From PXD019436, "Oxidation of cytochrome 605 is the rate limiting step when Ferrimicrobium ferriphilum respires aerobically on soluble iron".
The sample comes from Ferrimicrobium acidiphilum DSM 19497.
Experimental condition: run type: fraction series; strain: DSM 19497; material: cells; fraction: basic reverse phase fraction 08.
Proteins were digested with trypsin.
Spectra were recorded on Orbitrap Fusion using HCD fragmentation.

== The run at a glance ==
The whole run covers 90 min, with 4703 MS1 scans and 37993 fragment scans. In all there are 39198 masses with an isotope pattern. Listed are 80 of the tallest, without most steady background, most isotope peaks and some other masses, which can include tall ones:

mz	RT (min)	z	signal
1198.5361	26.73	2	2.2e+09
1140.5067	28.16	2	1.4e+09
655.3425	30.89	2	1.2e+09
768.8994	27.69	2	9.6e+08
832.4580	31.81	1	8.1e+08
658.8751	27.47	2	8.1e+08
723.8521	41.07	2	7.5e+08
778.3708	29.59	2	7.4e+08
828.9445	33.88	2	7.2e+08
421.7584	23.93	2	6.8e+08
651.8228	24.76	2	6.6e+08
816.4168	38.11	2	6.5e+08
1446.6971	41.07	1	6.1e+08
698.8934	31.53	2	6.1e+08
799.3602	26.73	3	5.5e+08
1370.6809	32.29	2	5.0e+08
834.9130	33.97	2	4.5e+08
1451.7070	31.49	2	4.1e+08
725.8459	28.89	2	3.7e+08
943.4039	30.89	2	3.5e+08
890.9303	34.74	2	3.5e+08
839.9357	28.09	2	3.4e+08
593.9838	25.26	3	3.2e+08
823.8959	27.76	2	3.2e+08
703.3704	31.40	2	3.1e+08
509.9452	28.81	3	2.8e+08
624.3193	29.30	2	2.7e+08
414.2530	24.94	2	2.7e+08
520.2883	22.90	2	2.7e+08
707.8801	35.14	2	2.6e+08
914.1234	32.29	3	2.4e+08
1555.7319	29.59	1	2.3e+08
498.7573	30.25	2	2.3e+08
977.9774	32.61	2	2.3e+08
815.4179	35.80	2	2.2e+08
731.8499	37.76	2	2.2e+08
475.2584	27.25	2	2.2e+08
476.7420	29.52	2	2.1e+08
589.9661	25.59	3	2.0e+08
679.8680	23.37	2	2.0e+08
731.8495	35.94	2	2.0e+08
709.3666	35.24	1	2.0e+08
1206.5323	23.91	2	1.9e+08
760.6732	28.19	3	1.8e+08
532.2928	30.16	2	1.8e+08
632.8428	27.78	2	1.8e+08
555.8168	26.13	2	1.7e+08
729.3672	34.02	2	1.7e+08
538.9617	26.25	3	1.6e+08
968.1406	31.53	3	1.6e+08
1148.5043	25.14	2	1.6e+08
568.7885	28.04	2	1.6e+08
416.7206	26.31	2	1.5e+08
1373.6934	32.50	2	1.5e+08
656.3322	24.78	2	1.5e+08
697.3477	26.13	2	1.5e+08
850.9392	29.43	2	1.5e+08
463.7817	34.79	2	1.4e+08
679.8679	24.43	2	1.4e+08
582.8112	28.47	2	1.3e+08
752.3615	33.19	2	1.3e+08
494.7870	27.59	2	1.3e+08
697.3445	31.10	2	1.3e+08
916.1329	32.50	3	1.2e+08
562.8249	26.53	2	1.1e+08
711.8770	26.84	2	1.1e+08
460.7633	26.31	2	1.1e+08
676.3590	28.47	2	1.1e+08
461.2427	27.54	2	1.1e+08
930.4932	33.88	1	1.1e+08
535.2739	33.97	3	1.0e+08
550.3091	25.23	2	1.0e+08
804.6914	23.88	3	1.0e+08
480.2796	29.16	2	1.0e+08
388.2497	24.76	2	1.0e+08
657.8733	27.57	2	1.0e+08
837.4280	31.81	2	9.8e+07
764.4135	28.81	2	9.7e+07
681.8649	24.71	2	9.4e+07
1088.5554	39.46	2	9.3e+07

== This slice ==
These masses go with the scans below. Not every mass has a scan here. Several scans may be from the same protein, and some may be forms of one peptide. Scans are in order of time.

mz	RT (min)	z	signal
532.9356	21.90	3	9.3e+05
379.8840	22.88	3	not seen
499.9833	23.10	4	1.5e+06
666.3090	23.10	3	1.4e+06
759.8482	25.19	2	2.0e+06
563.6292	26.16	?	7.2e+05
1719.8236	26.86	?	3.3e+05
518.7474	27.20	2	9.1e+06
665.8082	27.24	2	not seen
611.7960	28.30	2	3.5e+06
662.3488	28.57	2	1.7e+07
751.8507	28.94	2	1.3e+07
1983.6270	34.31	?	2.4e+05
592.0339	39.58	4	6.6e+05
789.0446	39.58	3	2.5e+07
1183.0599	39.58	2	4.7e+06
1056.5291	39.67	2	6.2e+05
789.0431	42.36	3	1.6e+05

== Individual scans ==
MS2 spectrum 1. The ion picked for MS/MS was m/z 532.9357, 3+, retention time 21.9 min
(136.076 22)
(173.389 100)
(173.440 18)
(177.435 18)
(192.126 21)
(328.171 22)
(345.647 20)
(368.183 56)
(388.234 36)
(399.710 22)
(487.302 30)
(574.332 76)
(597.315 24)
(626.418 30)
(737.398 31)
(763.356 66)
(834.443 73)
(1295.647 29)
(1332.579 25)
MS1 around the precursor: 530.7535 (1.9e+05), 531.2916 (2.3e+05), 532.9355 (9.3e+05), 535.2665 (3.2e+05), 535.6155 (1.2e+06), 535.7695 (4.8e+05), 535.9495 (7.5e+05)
Candidates:
* LHHDPYPYSVAAAR, probability 90%
Protein: Bacterial extracellular solute-binding protein (FEAC_15970, A0A0D8FTR0)
Ion assignments:
574.33 → y6
834.44 → y8
763.36 → b6
388.23 → y4
737.40 → y7
487.30 → y5
136.08 → immonium Y

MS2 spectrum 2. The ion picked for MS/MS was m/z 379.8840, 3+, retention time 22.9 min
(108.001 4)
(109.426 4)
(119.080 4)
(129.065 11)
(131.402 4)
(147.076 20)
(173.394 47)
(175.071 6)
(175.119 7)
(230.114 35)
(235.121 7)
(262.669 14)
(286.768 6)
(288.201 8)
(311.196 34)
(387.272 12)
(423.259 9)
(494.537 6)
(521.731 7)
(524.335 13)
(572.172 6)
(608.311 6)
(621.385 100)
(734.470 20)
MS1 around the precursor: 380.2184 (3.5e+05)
Candidates:
* SSTQIPHVLR, probability 99%
Protein: Carbon monoxide dehydrogenase large chain (cutL1, A0A0D8FW69)
Ion assignments:
621.39 → y5
230.11 → internal-TQ
311.20 → y5++
147.08 → a2
734.47 → y6
262.67 → y4++
524.34 → y4
387.27 → y3
423.26 → y7-NH3++
288.20 → y2
175.12 → y1
235.12 → internal-PH
175.07 → b2

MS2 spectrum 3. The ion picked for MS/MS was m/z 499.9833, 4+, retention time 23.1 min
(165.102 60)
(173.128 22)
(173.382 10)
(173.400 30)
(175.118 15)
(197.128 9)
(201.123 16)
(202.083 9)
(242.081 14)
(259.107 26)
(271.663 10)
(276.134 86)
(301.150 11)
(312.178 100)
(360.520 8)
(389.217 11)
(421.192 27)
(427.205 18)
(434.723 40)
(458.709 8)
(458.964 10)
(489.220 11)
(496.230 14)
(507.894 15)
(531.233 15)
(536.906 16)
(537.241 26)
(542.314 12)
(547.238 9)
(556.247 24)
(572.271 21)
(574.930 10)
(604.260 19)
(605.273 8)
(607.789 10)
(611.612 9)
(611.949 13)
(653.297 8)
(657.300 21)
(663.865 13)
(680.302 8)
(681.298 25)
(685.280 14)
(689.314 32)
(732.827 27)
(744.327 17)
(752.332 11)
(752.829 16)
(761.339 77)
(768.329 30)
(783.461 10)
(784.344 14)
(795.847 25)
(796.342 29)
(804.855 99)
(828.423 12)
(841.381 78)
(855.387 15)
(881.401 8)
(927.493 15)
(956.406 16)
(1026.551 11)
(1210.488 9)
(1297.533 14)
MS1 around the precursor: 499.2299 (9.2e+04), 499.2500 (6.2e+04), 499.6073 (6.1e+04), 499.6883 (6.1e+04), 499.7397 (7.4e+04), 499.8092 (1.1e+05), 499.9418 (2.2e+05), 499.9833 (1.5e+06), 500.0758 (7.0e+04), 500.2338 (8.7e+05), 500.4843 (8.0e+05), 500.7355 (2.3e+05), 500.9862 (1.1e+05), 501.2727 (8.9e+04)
Candidates:
* FQLSGSGLNHDPSTEDHR, probability 99%
Protein: Teichoic acids export ATP-binding protein TagH (tagH, A0A0D8FVE7)
Ion assignments:
312.18 → y2
804.86 → y15++
276.13 → b2
841.38 → y7
761.34 → y14++
689.31 → y12++
796.34 → y15-NH3++
421.19 → y7++
732.83 → y13++
537.24 → y15+++ isotope
259.11 → b2-NH3
795.85 → y15-H2O++
556.25 → y4
173.13 → internal-LS-CO
657.30 → y5
604.26 → y10++
427.21 → y3
744.33 → y6
956.41 → y8
201.12 → internal-LS
752.83 → y14-NH3++
536.91 → y15+++
507.89 → y14+++
175.12 → y1
389.22 → b3
752.33 → y14-H2O++
547.24 → y9++
202.08 → internal-GSG
680.30 → y12-H2O++

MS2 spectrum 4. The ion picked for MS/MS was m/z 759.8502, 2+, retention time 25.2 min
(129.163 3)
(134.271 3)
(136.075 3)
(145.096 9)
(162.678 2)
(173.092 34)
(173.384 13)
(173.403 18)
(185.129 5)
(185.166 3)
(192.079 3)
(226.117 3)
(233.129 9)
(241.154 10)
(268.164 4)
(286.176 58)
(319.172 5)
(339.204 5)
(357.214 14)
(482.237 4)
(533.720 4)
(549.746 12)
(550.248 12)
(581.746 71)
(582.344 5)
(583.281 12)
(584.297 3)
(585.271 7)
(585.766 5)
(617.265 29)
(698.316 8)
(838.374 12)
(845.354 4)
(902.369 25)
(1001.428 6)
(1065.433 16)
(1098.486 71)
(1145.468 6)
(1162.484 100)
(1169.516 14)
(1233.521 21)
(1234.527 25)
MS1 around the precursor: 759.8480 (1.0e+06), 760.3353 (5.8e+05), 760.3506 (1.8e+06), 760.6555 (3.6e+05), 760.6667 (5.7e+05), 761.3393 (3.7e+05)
Candidates:
* TAIAPYGM(+15.99)DTYGSR, probability 99%
Protein: Carbon monoxide dehydrogenase large chain (cutL1, A0A0D8FW69)
Ion assignments:
1162.48 → y10
581.75 → y10++
1098.49 → y10-CH4SO
286.18 → b3
173.09 → b2
617.27 → y11++
1234.53 → y11 isotope
902.37 → y8
1233.52 → y11
1065.43 → y9
357.21 → b4
1169.52 → y11-CH4SO
550.25 → y10-CH4SO++ isotope
549.75 → y10-CH4SO++
583.28 → y5
838.37 → y8-CH4SO
145.10 → a2
698.32 → y6
1001.43 → y9-CH4SO
1145.47 → y10-NH3
185.13 → internal-AI
319.17 → y3
339.20 → b4-H2O
845.35 → y7
482.24 → y4
268.16 → b3-H2O
136.08 → immonium Y

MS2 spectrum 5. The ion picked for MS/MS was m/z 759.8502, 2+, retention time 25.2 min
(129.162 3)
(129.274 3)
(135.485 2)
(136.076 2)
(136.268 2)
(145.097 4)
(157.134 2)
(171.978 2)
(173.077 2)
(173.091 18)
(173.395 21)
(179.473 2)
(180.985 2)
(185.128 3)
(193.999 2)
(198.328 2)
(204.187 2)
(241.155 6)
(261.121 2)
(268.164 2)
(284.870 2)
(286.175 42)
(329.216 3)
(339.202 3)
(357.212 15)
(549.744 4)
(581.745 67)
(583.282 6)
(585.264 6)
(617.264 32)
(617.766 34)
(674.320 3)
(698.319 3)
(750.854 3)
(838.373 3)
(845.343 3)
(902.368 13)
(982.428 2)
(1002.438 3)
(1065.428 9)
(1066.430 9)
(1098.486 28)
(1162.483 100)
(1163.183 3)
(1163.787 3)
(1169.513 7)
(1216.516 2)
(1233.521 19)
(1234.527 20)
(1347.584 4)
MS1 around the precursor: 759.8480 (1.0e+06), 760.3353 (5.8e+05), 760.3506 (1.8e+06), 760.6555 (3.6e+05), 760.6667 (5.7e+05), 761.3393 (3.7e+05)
Same precursor as scan 4 and at about the same time. The peaks in common include scan 4's y6, y7, y8, y9, y10, y10++, y11 and y11++.
Candidates:
* TAIAPYGM(+15.99)DTYGSR, probability 99%
Protein: Carbon monoxide dehydrogenase large chain (cutL1, A0A0D8FW69)
Ion assignments:
1162.48 → y10
581.75 → y10++
286.18 → b3
617.77 → y11++ isotope
617.26 → y11++
1098.49 → y10-CH4SO
1234.53 → y11 isotope
1233.52 → y11
173.09 → b2
357.21 → b4
902.37 → y8
1066.43 → y9 isotope
1065.43 → y9
1169.51 → y11-CH4SO
583.28 → y5
585.26 → y11-CH4SO++
549.74 → y10-CH4SO++
145.10 → a2
845.34 → y7
329.22 → a4
339.20 → b4-H2O
185.13 → internal-AI
698.32 → y6
838.37 → y8-CH4SO
268.16 → b3-H2O
261.12 → internal-PY
136.08 → immonium Y
157.13 → internal-AI-CO

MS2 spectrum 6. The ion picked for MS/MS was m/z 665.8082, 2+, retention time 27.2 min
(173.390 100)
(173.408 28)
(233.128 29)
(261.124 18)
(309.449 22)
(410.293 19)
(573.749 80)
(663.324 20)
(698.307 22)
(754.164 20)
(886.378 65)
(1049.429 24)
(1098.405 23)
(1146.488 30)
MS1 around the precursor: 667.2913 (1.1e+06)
Candidates:
* IAPYGMDTYGSR, probability 90%
Protein: Carbon monoxide dehydrogenase large chain (cutL1, A0A0D8FW69)
Ion assignments:
573.75 → y10++
886.38 → y8
1146.49 → y10
233.13 → internal-PY-CO
1049.43 → y9
698.31 → y6
261.12 → internal-PY

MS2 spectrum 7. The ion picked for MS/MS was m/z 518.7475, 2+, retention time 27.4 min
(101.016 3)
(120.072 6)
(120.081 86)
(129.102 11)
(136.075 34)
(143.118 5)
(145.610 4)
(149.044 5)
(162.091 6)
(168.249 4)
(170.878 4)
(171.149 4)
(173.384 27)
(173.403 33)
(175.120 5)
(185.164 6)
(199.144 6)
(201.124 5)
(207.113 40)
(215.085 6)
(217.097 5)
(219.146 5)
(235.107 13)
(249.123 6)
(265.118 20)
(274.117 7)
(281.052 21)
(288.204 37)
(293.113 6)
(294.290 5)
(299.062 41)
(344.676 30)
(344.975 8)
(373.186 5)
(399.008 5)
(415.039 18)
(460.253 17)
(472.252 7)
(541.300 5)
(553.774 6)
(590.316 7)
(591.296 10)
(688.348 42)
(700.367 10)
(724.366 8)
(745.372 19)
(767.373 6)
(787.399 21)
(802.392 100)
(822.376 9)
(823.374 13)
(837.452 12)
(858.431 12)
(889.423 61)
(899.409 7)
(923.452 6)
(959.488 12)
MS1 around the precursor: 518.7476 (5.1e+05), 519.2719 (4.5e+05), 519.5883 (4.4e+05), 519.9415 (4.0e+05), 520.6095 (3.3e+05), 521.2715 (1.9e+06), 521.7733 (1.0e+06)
Candidates:
* FSGGPMGDLR, probability 99%
Protein: Glutamine synthetase (glnA1, A0A0D8FVU3)
Ion assignments:
802.39 → y8
120.08 → immonium F
889.42 → y9
688.35 → y6
207.11 → a2
288.20 → y2
344.68 → y6++
745.37 → y7
460.25 → y4
235.11 → b2
591.30 → y5
274.12 → b3-H2O
373.19 → y7++
217.10 → b2-H2O
175.12 → y1

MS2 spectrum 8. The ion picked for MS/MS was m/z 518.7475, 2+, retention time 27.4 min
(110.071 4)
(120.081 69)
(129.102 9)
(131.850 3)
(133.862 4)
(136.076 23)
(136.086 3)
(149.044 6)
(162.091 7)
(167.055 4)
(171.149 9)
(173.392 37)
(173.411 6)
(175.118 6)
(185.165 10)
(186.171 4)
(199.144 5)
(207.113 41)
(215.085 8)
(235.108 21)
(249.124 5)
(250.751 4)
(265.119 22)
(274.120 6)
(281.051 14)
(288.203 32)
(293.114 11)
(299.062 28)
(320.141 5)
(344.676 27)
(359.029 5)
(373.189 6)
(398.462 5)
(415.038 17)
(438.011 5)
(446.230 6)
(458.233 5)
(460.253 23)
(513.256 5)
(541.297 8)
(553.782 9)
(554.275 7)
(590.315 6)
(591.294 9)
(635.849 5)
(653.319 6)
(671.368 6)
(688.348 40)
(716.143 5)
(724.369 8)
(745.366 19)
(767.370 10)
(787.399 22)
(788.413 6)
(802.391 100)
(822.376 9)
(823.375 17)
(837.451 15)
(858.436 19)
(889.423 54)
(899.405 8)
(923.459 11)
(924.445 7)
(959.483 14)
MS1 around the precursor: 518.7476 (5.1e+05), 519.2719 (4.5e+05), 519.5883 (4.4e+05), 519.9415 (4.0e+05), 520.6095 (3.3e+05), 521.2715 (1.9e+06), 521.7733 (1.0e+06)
Same precursor as scan 7 and at about the same time. Shared peaks include that scan's y4, y5, y6, y6++, y7, y7++, y8 and y9.
Candidates:
* FSGGPMGDLR, probability 99%
Protein: Glutamine synthetase (glnA1, A0A0D8FVU3)
Ion assignments:
802.39 → y8
120.08 → immonium F
889.42 → y9
207.11 → a2
688.35 → y6
288.20 → y2
344.68 → y6++
460.25 → y4
235.11 → b2
745.37 → y7
591.29 → y5
373.19 → y7++
175.12 → y1
274.12 → b3-H2O

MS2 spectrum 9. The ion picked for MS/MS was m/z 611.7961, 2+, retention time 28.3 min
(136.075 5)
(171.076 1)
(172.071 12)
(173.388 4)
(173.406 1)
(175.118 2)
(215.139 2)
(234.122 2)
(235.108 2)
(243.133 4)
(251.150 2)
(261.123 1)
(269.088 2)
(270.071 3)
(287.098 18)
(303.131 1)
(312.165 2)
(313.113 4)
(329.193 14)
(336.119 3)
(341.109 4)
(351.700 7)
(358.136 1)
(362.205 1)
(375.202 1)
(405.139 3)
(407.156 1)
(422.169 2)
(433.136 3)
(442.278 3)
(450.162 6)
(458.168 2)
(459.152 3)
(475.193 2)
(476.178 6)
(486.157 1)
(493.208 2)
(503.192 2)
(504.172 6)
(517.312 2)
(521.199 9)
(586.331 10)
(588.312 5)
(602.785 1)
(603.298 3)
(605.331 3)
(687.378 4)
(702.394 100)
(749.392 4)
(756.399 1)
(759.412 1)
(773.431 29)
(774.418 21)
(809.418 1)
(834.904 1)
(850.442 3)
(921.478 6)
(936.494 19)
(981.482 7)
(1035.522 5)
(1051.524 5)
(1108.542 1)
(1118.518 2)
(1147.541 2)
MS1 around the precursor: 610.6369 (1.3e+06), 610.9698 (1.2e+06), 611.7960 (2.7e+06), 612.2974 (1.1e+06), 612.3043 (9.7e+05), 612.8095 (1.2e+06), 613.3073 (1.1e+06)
Candidates:
* NGDYAPYLPGR, probability 99%
Protein: Bacterial extracellular solute-binding protein (FEAC_15970, A0A0D8FTR0)
Ion assignments:
702.39 → y6
773.43 → y7
936.49 → y8
287.10 → b3
329.19 → y3
172.07 → b2
521.20 → b5
351.70 → y6++
504.17 → b5-NH3
450.16 → b4
1051.52 → y9
136.08 → immonium Y
588.31 → y5-NH3
433.14 → b4-NH3
442.28 → y4
270.07 → b3-NH3
336.12 → internal-GDY
422.17 → a4
493.21 → a5
269.09 → b3-H2O
312.17 → y3-NH3
175.12 → y1
503.19 → b5-H2O
235.11 → internal-YA
261.12 → internal-PY
1108.54 → y10
756.40 → y7-NH3
602.79 → p-H2O++
407.16 → internal-GDYA
Probably co-isolated: LEMTYPASVGR [z=2] - b2 243.13, y6 586.33, y7 749.39, y8 850.44, y9 981.48

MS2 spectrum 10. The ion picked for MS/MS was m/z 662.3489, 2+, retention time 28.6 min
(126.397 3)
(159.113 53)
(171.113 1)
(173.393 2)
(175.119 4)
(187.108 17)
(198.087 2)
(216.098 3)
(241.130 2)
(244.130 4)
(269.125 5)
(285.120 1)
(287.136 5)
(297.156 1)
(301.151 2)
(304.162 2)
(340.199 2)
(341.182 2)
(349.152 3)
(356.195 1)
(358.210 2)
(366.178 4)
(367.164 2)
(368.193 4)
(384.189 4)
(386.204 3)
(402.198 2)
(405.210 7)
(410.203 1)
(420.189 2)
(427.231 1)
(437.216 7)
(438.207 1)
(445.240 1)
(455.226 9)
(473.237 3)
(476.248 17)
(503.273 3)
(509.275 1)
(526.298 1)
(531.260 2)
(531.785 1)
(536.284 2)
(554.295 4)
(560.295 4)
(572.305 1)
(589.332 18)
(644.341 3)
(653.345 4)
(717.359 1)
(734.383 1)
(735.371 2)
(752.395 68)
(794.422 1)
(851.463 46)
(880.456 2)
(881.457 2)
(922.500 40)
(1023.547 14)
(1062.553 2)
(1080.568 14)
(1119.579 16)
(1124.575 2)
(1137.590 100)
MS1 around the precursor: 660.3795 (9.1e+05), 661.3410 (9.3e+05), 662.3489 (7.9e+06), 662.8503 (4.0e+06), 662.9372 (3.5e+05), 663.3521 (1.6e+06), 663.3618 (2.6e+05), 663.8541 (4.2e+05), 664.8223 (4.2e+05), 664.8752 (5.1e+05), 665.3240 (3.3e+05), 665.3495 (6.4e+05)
Candidates:
* SVGGTAVYLATER, probability 99%
Protein: Carbon monoxide dehydrogenase large chain (cutL1, A0A0D8FW69)
Ion assignments:
1137.59 → y11
752.40 → y6
159.11 → a2
851.46 → y7
922.50 → y8
589.33 → y5
187.11 → b2
476.25 → y4
1119.58 → y11-H2O
1023.55 → y9
1080.57 → y10
455.23 → b6-H2O
405.21 → y3
287.14 → y2-NH3
384.19 → b5-H2O
554.30 → b7-H2O
175.12 → y1
653.35 → p-H2O++
244.13 → b3
560.30 → y11-H2O++
503.27 → y9-H2O++
216.10 → internal-GGT
473.24 → b6
198.09 → internal-GGT-H2O
304.16 → y2
735.37 → b8
402.20 → b5
1062.55 → y10-H2O
301.15 → b4
531.79 → y10-H2O++
572.31 → b7
734.38 → y6-H2O
717.36 → b8-H2O
171.11 → internal-AV
445.24 → a6

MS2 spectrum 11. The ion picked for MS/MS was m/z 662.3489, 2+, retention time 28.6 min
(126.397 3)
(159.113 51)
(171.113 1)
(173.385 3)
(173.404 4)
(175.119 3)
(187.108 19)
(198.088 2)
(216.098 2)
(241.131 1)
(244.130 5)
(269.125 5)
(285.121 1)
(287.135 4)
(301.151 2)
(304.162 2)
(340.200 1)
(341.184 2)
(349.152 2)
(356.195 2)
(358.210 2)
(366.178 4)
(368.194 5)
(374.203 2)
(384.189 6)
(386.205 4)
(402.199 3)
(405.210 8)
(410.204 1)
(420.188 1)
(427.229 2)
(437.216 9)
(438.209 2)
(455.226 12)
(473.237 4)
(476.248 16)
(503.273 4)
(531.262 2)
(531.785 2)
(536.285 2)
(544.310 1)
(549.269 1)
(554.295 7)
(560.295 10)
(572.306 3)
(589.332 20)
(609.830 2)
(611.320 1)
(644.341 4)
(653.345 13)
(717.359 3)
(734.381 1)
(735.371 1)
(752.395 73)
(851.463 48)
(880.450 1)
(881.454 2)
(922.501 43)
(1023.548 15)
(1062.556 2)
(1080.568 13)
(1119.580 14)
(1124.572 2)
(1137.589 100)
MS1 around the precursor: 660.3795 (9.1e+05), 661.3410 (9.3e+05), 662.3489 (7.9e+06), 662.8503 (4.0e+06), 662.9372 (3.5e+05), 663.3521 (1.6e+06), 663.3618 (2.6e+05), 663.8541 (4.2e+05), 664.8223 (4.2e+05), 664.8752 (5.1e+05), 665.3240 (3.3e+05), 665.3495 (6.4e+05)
The same precursor as scan 10 and at about the same time. Shared peaks include scan 10's y4, y5, y6, y7, y8, y9, y10 and y11.
Candidates:
* SVGGTAVYLATER, probability 99%
Protein: Carbon monoxide dehydrogenase large chain (cutL1, A0A0D8FW69)
Ion assignments:
1137.59 → y11
752.40 → y6
159.11 → a2
851.46 → y7
922.50 → y8
589.33 → y5
187.11 → b2
476.25 → y4
1023.55 → y9
1119.58 → y11-H2O
653.35 → p-H2O++
1080.57 → y10
455.23 → b6-H2O
560.30 → y11-H2O++
405.21 → y3
554.30 → b7-H2O
384.19 → b5-H2O
244.13 → b3
287.14 → y2-NH3
473.24 → b6
503.27 → y9-H2O++
717.36 → b8-H2O
402.20 → b5
572.31 → b7
175.12 → y1
216.10 → internal-GGT
531.79 → y10-H2O++
198.09 → internal-GGT-H2O
374.20 → a5
304.16 → y2
301.15 → b4
609.83 → y12-H2O++
1062.56 → y10-H2O
544.31 → a7
734.38 → y6-H2O
735.37 → b8
171.11 → internal-AV

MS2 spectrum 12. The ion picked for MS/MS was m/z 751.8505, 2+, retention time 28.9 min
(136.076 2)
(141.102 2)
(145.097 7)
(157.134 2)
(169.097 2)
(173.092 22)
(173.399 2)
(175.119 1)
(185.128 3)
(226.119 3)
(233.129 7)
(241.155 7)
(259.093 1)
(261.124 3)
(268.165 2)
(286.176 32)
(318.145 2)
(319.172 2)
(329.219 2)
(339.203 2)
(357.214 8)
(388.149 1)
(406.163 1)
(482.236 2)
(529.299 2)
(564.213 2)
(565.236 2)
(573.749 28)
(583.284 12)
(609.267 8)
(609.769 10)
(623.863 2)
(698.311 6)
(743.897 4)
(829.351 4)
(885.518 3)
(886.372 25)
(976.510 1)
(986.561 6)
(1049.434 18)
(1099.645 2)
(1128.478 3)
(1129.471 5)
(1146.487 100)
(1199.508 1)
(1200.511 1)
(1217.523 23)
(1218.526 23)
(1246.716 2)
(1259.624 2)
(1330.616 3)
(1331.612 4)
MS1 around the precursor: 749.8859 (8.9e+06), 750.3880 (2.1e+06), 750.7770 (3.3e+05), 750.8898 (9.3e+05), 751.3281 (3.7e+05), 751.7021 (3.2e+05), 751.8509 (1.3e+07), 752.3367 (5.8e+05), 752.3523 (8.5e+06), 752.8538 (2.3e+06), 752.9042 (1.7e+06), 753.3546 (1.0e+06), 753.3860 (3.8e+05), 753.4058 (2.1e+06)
Compared with scan 4, this peptide measures about 16.00 Da lighter. The peaks in common include scan 4's b2, b3, b4, y3, y4, y5 and y6. Moved by the same mass, divided by the ion's charge: scan 4's y7 to 829.35, y8 to 886.37, y9 to 1049.43, y10 to 1146.49, y10++ to 573.75.
Candidates:
* TAIAPYGMDTYGSR, probability 99%
Protein: Carbon monoxide dehydrogenase large chain (cutL1, A0A0D8FW69)
Ion assignments:
1146.49 → y10
286.18 → b3
573.75 → y10++
886.37 → y8
1218.53 → y11 isotope
1217.52 → y11
173.09 → b2
1049.43 → y9
583.28 → y5
609.77 → y11++ isotope
609.27 → y11++
357.21 → b4
233.13 → internal-PY-CO
145.10 → a2
698.31 → y6
1129.47 → y10-NH3
829.35 → y7
1331.61 → y12 isotope
1330.62 → y12
261.12 → internal-PY
185.13 → internal-AI
1128.48 → y10-H2O
339.20 → b4-H2O
482.24 → y4
318.15 → internal-PYG
157.13 → internal-AI-CO
329.22 → a4
136.08 → immonium Y
169.10 → internal-AP
564.21 → internal-PYGMD
319.17 → y3
268.17 → b3-H2O
565.24 → y10-NH3++
141.10 → internal-AP-CO
1200.51 → y11-H2O isotope
175.12 → y1
1199.51 → y11-H2O

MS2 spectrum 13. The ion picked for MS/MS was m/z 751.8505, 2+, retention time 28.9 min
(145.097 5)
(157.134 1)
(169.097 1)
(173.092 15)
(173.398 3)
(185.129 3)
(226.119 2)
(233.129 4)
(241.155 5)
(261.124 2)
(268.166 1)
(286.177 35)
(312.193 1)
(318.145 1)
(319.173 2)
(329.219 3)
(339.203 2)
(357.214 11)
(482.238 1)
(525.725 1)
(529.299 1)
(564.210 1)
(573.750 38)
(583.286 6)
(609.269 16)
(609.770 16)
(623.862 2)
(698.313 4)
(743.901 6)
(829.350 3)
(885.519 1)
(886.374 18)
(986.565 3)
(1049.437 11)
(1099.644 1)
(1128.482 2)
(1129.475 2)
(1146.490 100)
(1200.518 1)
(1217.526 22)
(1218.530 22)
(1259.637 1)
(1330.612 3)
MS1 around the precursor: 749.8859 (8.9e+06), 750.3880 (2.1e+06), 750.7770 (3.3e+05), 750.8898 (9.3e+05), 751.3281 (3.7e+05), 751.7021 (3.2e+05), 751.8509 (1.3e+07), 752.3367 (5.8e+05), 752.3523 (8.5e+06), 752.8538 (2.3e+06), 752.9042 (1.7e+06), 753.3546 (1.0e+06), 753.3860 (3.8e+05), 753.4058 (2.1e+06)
The same precursor as scan 12 and at about the same time. Shared peaks include scan 12's y7, y8, y9, y10, y10++, y11, y11++ and y12.
Candidates:
* TAIAPYGMDTYGSR, probability 99%
Protein: Carbon monoxide dehydrogenase large chain (cutL1, A0A0D8FW69)
Ion assignments:
1146.49 → y10
573.75 → y10++
286.18 → b3
1218.53 → y11 isotope
1217.53 → y11
886.37 → y8
609.77 → y11++ isotope
609.27 → y11++
173.09 → b2
1049.44 → y9
357.21 → b4
583.29 → y5
145.10 → a2
698.31 → y6
233.13 → internal-PY-CO
1330.61 → y12
185.13 → internal-AI
829.35 → y7
329.22 → a4
1129.48 → y10-NH3
261.12 → internal-PY
339.20 → b4-H2O
1128.48 → y10-H2O
319.17 → y3
268.17 → b3-H2O
318.15 → internal-PYG
169.10 → internal-AP
157.13 → internal-AI-CO
482.24 → y4
564.21 → internal-PYGMD

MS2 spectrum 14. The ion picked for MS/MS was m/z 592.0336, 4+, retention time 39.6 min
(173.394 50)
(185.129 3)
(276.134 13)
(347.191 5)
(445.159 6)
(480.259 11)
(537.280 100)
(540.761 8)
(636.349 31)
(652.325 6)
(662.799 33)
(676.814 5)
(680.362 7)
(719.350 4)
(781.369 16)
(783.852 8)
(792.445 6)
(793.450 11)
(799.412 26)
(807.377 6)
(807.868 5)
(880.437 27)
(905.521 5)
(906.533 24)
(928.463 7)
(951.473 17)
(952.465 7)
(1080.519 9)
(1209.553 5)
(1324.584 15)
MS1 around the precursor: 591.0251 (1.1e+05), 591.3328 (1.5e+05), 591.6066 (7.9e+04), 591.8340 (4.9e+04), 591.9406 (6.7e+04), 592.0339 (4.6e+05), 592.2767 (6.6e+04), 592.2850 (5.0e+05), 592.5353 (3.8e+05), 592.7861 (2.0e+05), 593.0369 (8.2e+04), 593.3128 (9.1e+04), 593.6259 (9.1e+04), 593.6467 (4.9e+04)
Candidates:
* IAAHQMEVAEEDLEYVGASFR, probability 99%
Protein: Carbon monoxide dehydrogenase large chain (cutL1, A0A0D8FW69)
Ion assignments:
537.28 → y5
662.80 → b12++
636.35 → y6
880.44 → b8
799.41 → y7
951.47 → b9
781.37 → b7
1324.58 → b12
480.26 → y4
1080.52 → b10
540.76 → b10++
928.46 → y8
652.33 → b6
445.16 → internal-AEED
1209.55 → b11
185.13 → b2

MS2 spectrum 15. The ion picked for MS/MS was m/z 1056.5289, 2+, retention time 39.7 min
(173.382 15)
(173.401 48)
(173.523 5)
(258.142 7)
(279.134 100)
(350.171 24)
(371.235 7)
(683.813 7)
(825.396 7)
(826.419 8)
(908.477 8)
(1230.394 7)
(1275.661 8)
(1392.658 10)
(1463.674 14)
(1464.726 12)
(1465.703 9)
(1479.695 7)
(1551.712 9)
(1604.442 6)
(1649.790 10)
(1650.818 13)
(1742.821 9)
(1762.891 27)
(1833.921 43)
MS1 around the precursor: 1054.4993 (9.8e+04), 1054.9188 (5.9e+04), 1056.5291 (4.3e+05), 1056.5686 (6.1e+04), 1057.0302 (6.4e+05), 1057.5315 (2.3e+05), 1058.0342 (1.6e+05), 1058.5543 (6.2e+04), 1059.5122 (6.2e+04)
Candidates:
* LGISPDDVEVLHSDTAIAPY, probability 90%
Protein: Carbon monoxide dehydrogenase large chain (cutL1, A0A0D8FW69)
Ion assignments:
279.13 → y2
1833.92 → b18
1762.89 → b17
350.17 → y3
1649.79 → b16
1275.66 → b12
825.40 → b16++
371.24 → b4

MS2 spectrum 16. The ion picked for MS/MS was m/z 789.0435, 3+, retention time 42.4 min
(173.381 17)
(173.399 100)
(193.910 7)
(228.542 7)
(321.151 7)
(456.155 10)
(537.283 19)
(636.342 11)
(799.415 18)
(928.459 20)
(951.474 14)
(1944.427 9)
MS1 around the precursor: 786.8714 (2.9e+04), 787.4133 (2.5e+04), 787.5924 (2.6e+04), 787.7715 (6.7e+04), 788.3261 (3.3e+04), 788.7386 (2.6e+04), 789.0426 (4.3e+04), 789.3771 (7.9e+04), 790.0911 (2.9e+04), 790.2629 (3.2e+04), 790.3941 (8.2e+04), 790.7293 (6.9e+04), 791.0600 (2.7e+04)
The same neutral mass as scan 14, in a different charge state, but 3 min later. Recurring here: scan 14's b9, y5, y6, y7 and y8.
Candidates:
* IAAHQMEVAEEDLEYVGASFR, probability 90%
Protein: Carbon monoxide dehydrogenase large chain (cutL1, A0A0D8FW69)
Ion assignments:
928.46 → y8
537.28 → y5
799.42 → y7
951.47 → b9
636.34 → y6

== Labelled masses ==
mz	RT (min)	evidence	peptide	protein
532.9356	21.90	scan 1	LHHDPYPYSVAAAR	Bacterial extracellular solute-binding protein (A0A0D8FTR0)
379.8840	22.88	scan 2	SSTQIPHVLR	cutL1
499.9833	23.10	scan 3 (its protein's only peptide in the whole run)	FQLSGSGLNHDPSTEDHR	tagH (rests on one peptide)
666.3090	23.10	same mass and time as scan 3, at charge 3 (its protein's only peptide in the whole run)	FQLSGSGLNHDPSTEDHR	tagH (rests on one peptide)
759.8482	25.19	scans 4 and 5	TAIAPYGM(+15.99)DTYGSR	cutL1
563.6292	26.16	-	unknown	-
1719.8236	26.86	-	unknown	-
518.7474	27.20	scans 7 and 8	FSGGPMGDLR	glnA1
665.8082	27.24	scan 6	IAPYGMDTYGSR	cutL1
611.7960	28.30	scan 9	NGDYAPYLPGR	Bacterial extracellular solute-binding protein (A0A0D8FTR0)
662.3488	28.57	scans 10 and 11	SVGGTAVYLATER	cutL1
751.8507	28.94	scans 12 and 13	TAIAPYGMDTYGSR	cutL1
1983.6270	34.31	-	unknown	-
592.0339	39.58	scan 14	IAAHQMEVAEEDLEYVGASFR	cutL1
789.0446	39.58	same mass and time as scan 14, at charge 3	IAAHQMEVAEEDLEYVGASFR	cutL1
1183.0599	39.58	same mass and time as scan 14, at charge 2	IAAHQMEVAEEDLEYVGASFR	cutL1
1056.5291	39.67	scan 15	LGISPDDVEVLHSDTAIAPY	cutL1
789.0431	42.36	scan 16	IAAHQMEVAEEDLEYVGASFR	cutL1

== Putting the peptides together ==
- Scans 1 and 9: 2 peptides of Bacterial extracellular solute-binding protein (FEAC_15970, A0A0D8FTR0). These scans cover residues 177-187 and 425-438 of its 637 residues.
- Scans 2, 4, 5, 6, 10, 11, 12, 13, 14, 15 and 16: 6 peptides of Carbon monoxide dehydrogenase large chain (cutL1, A0A0D8FW69). These scans cover residues 224-233, 526-553, 556-568 and 576-596 of its 792 residues.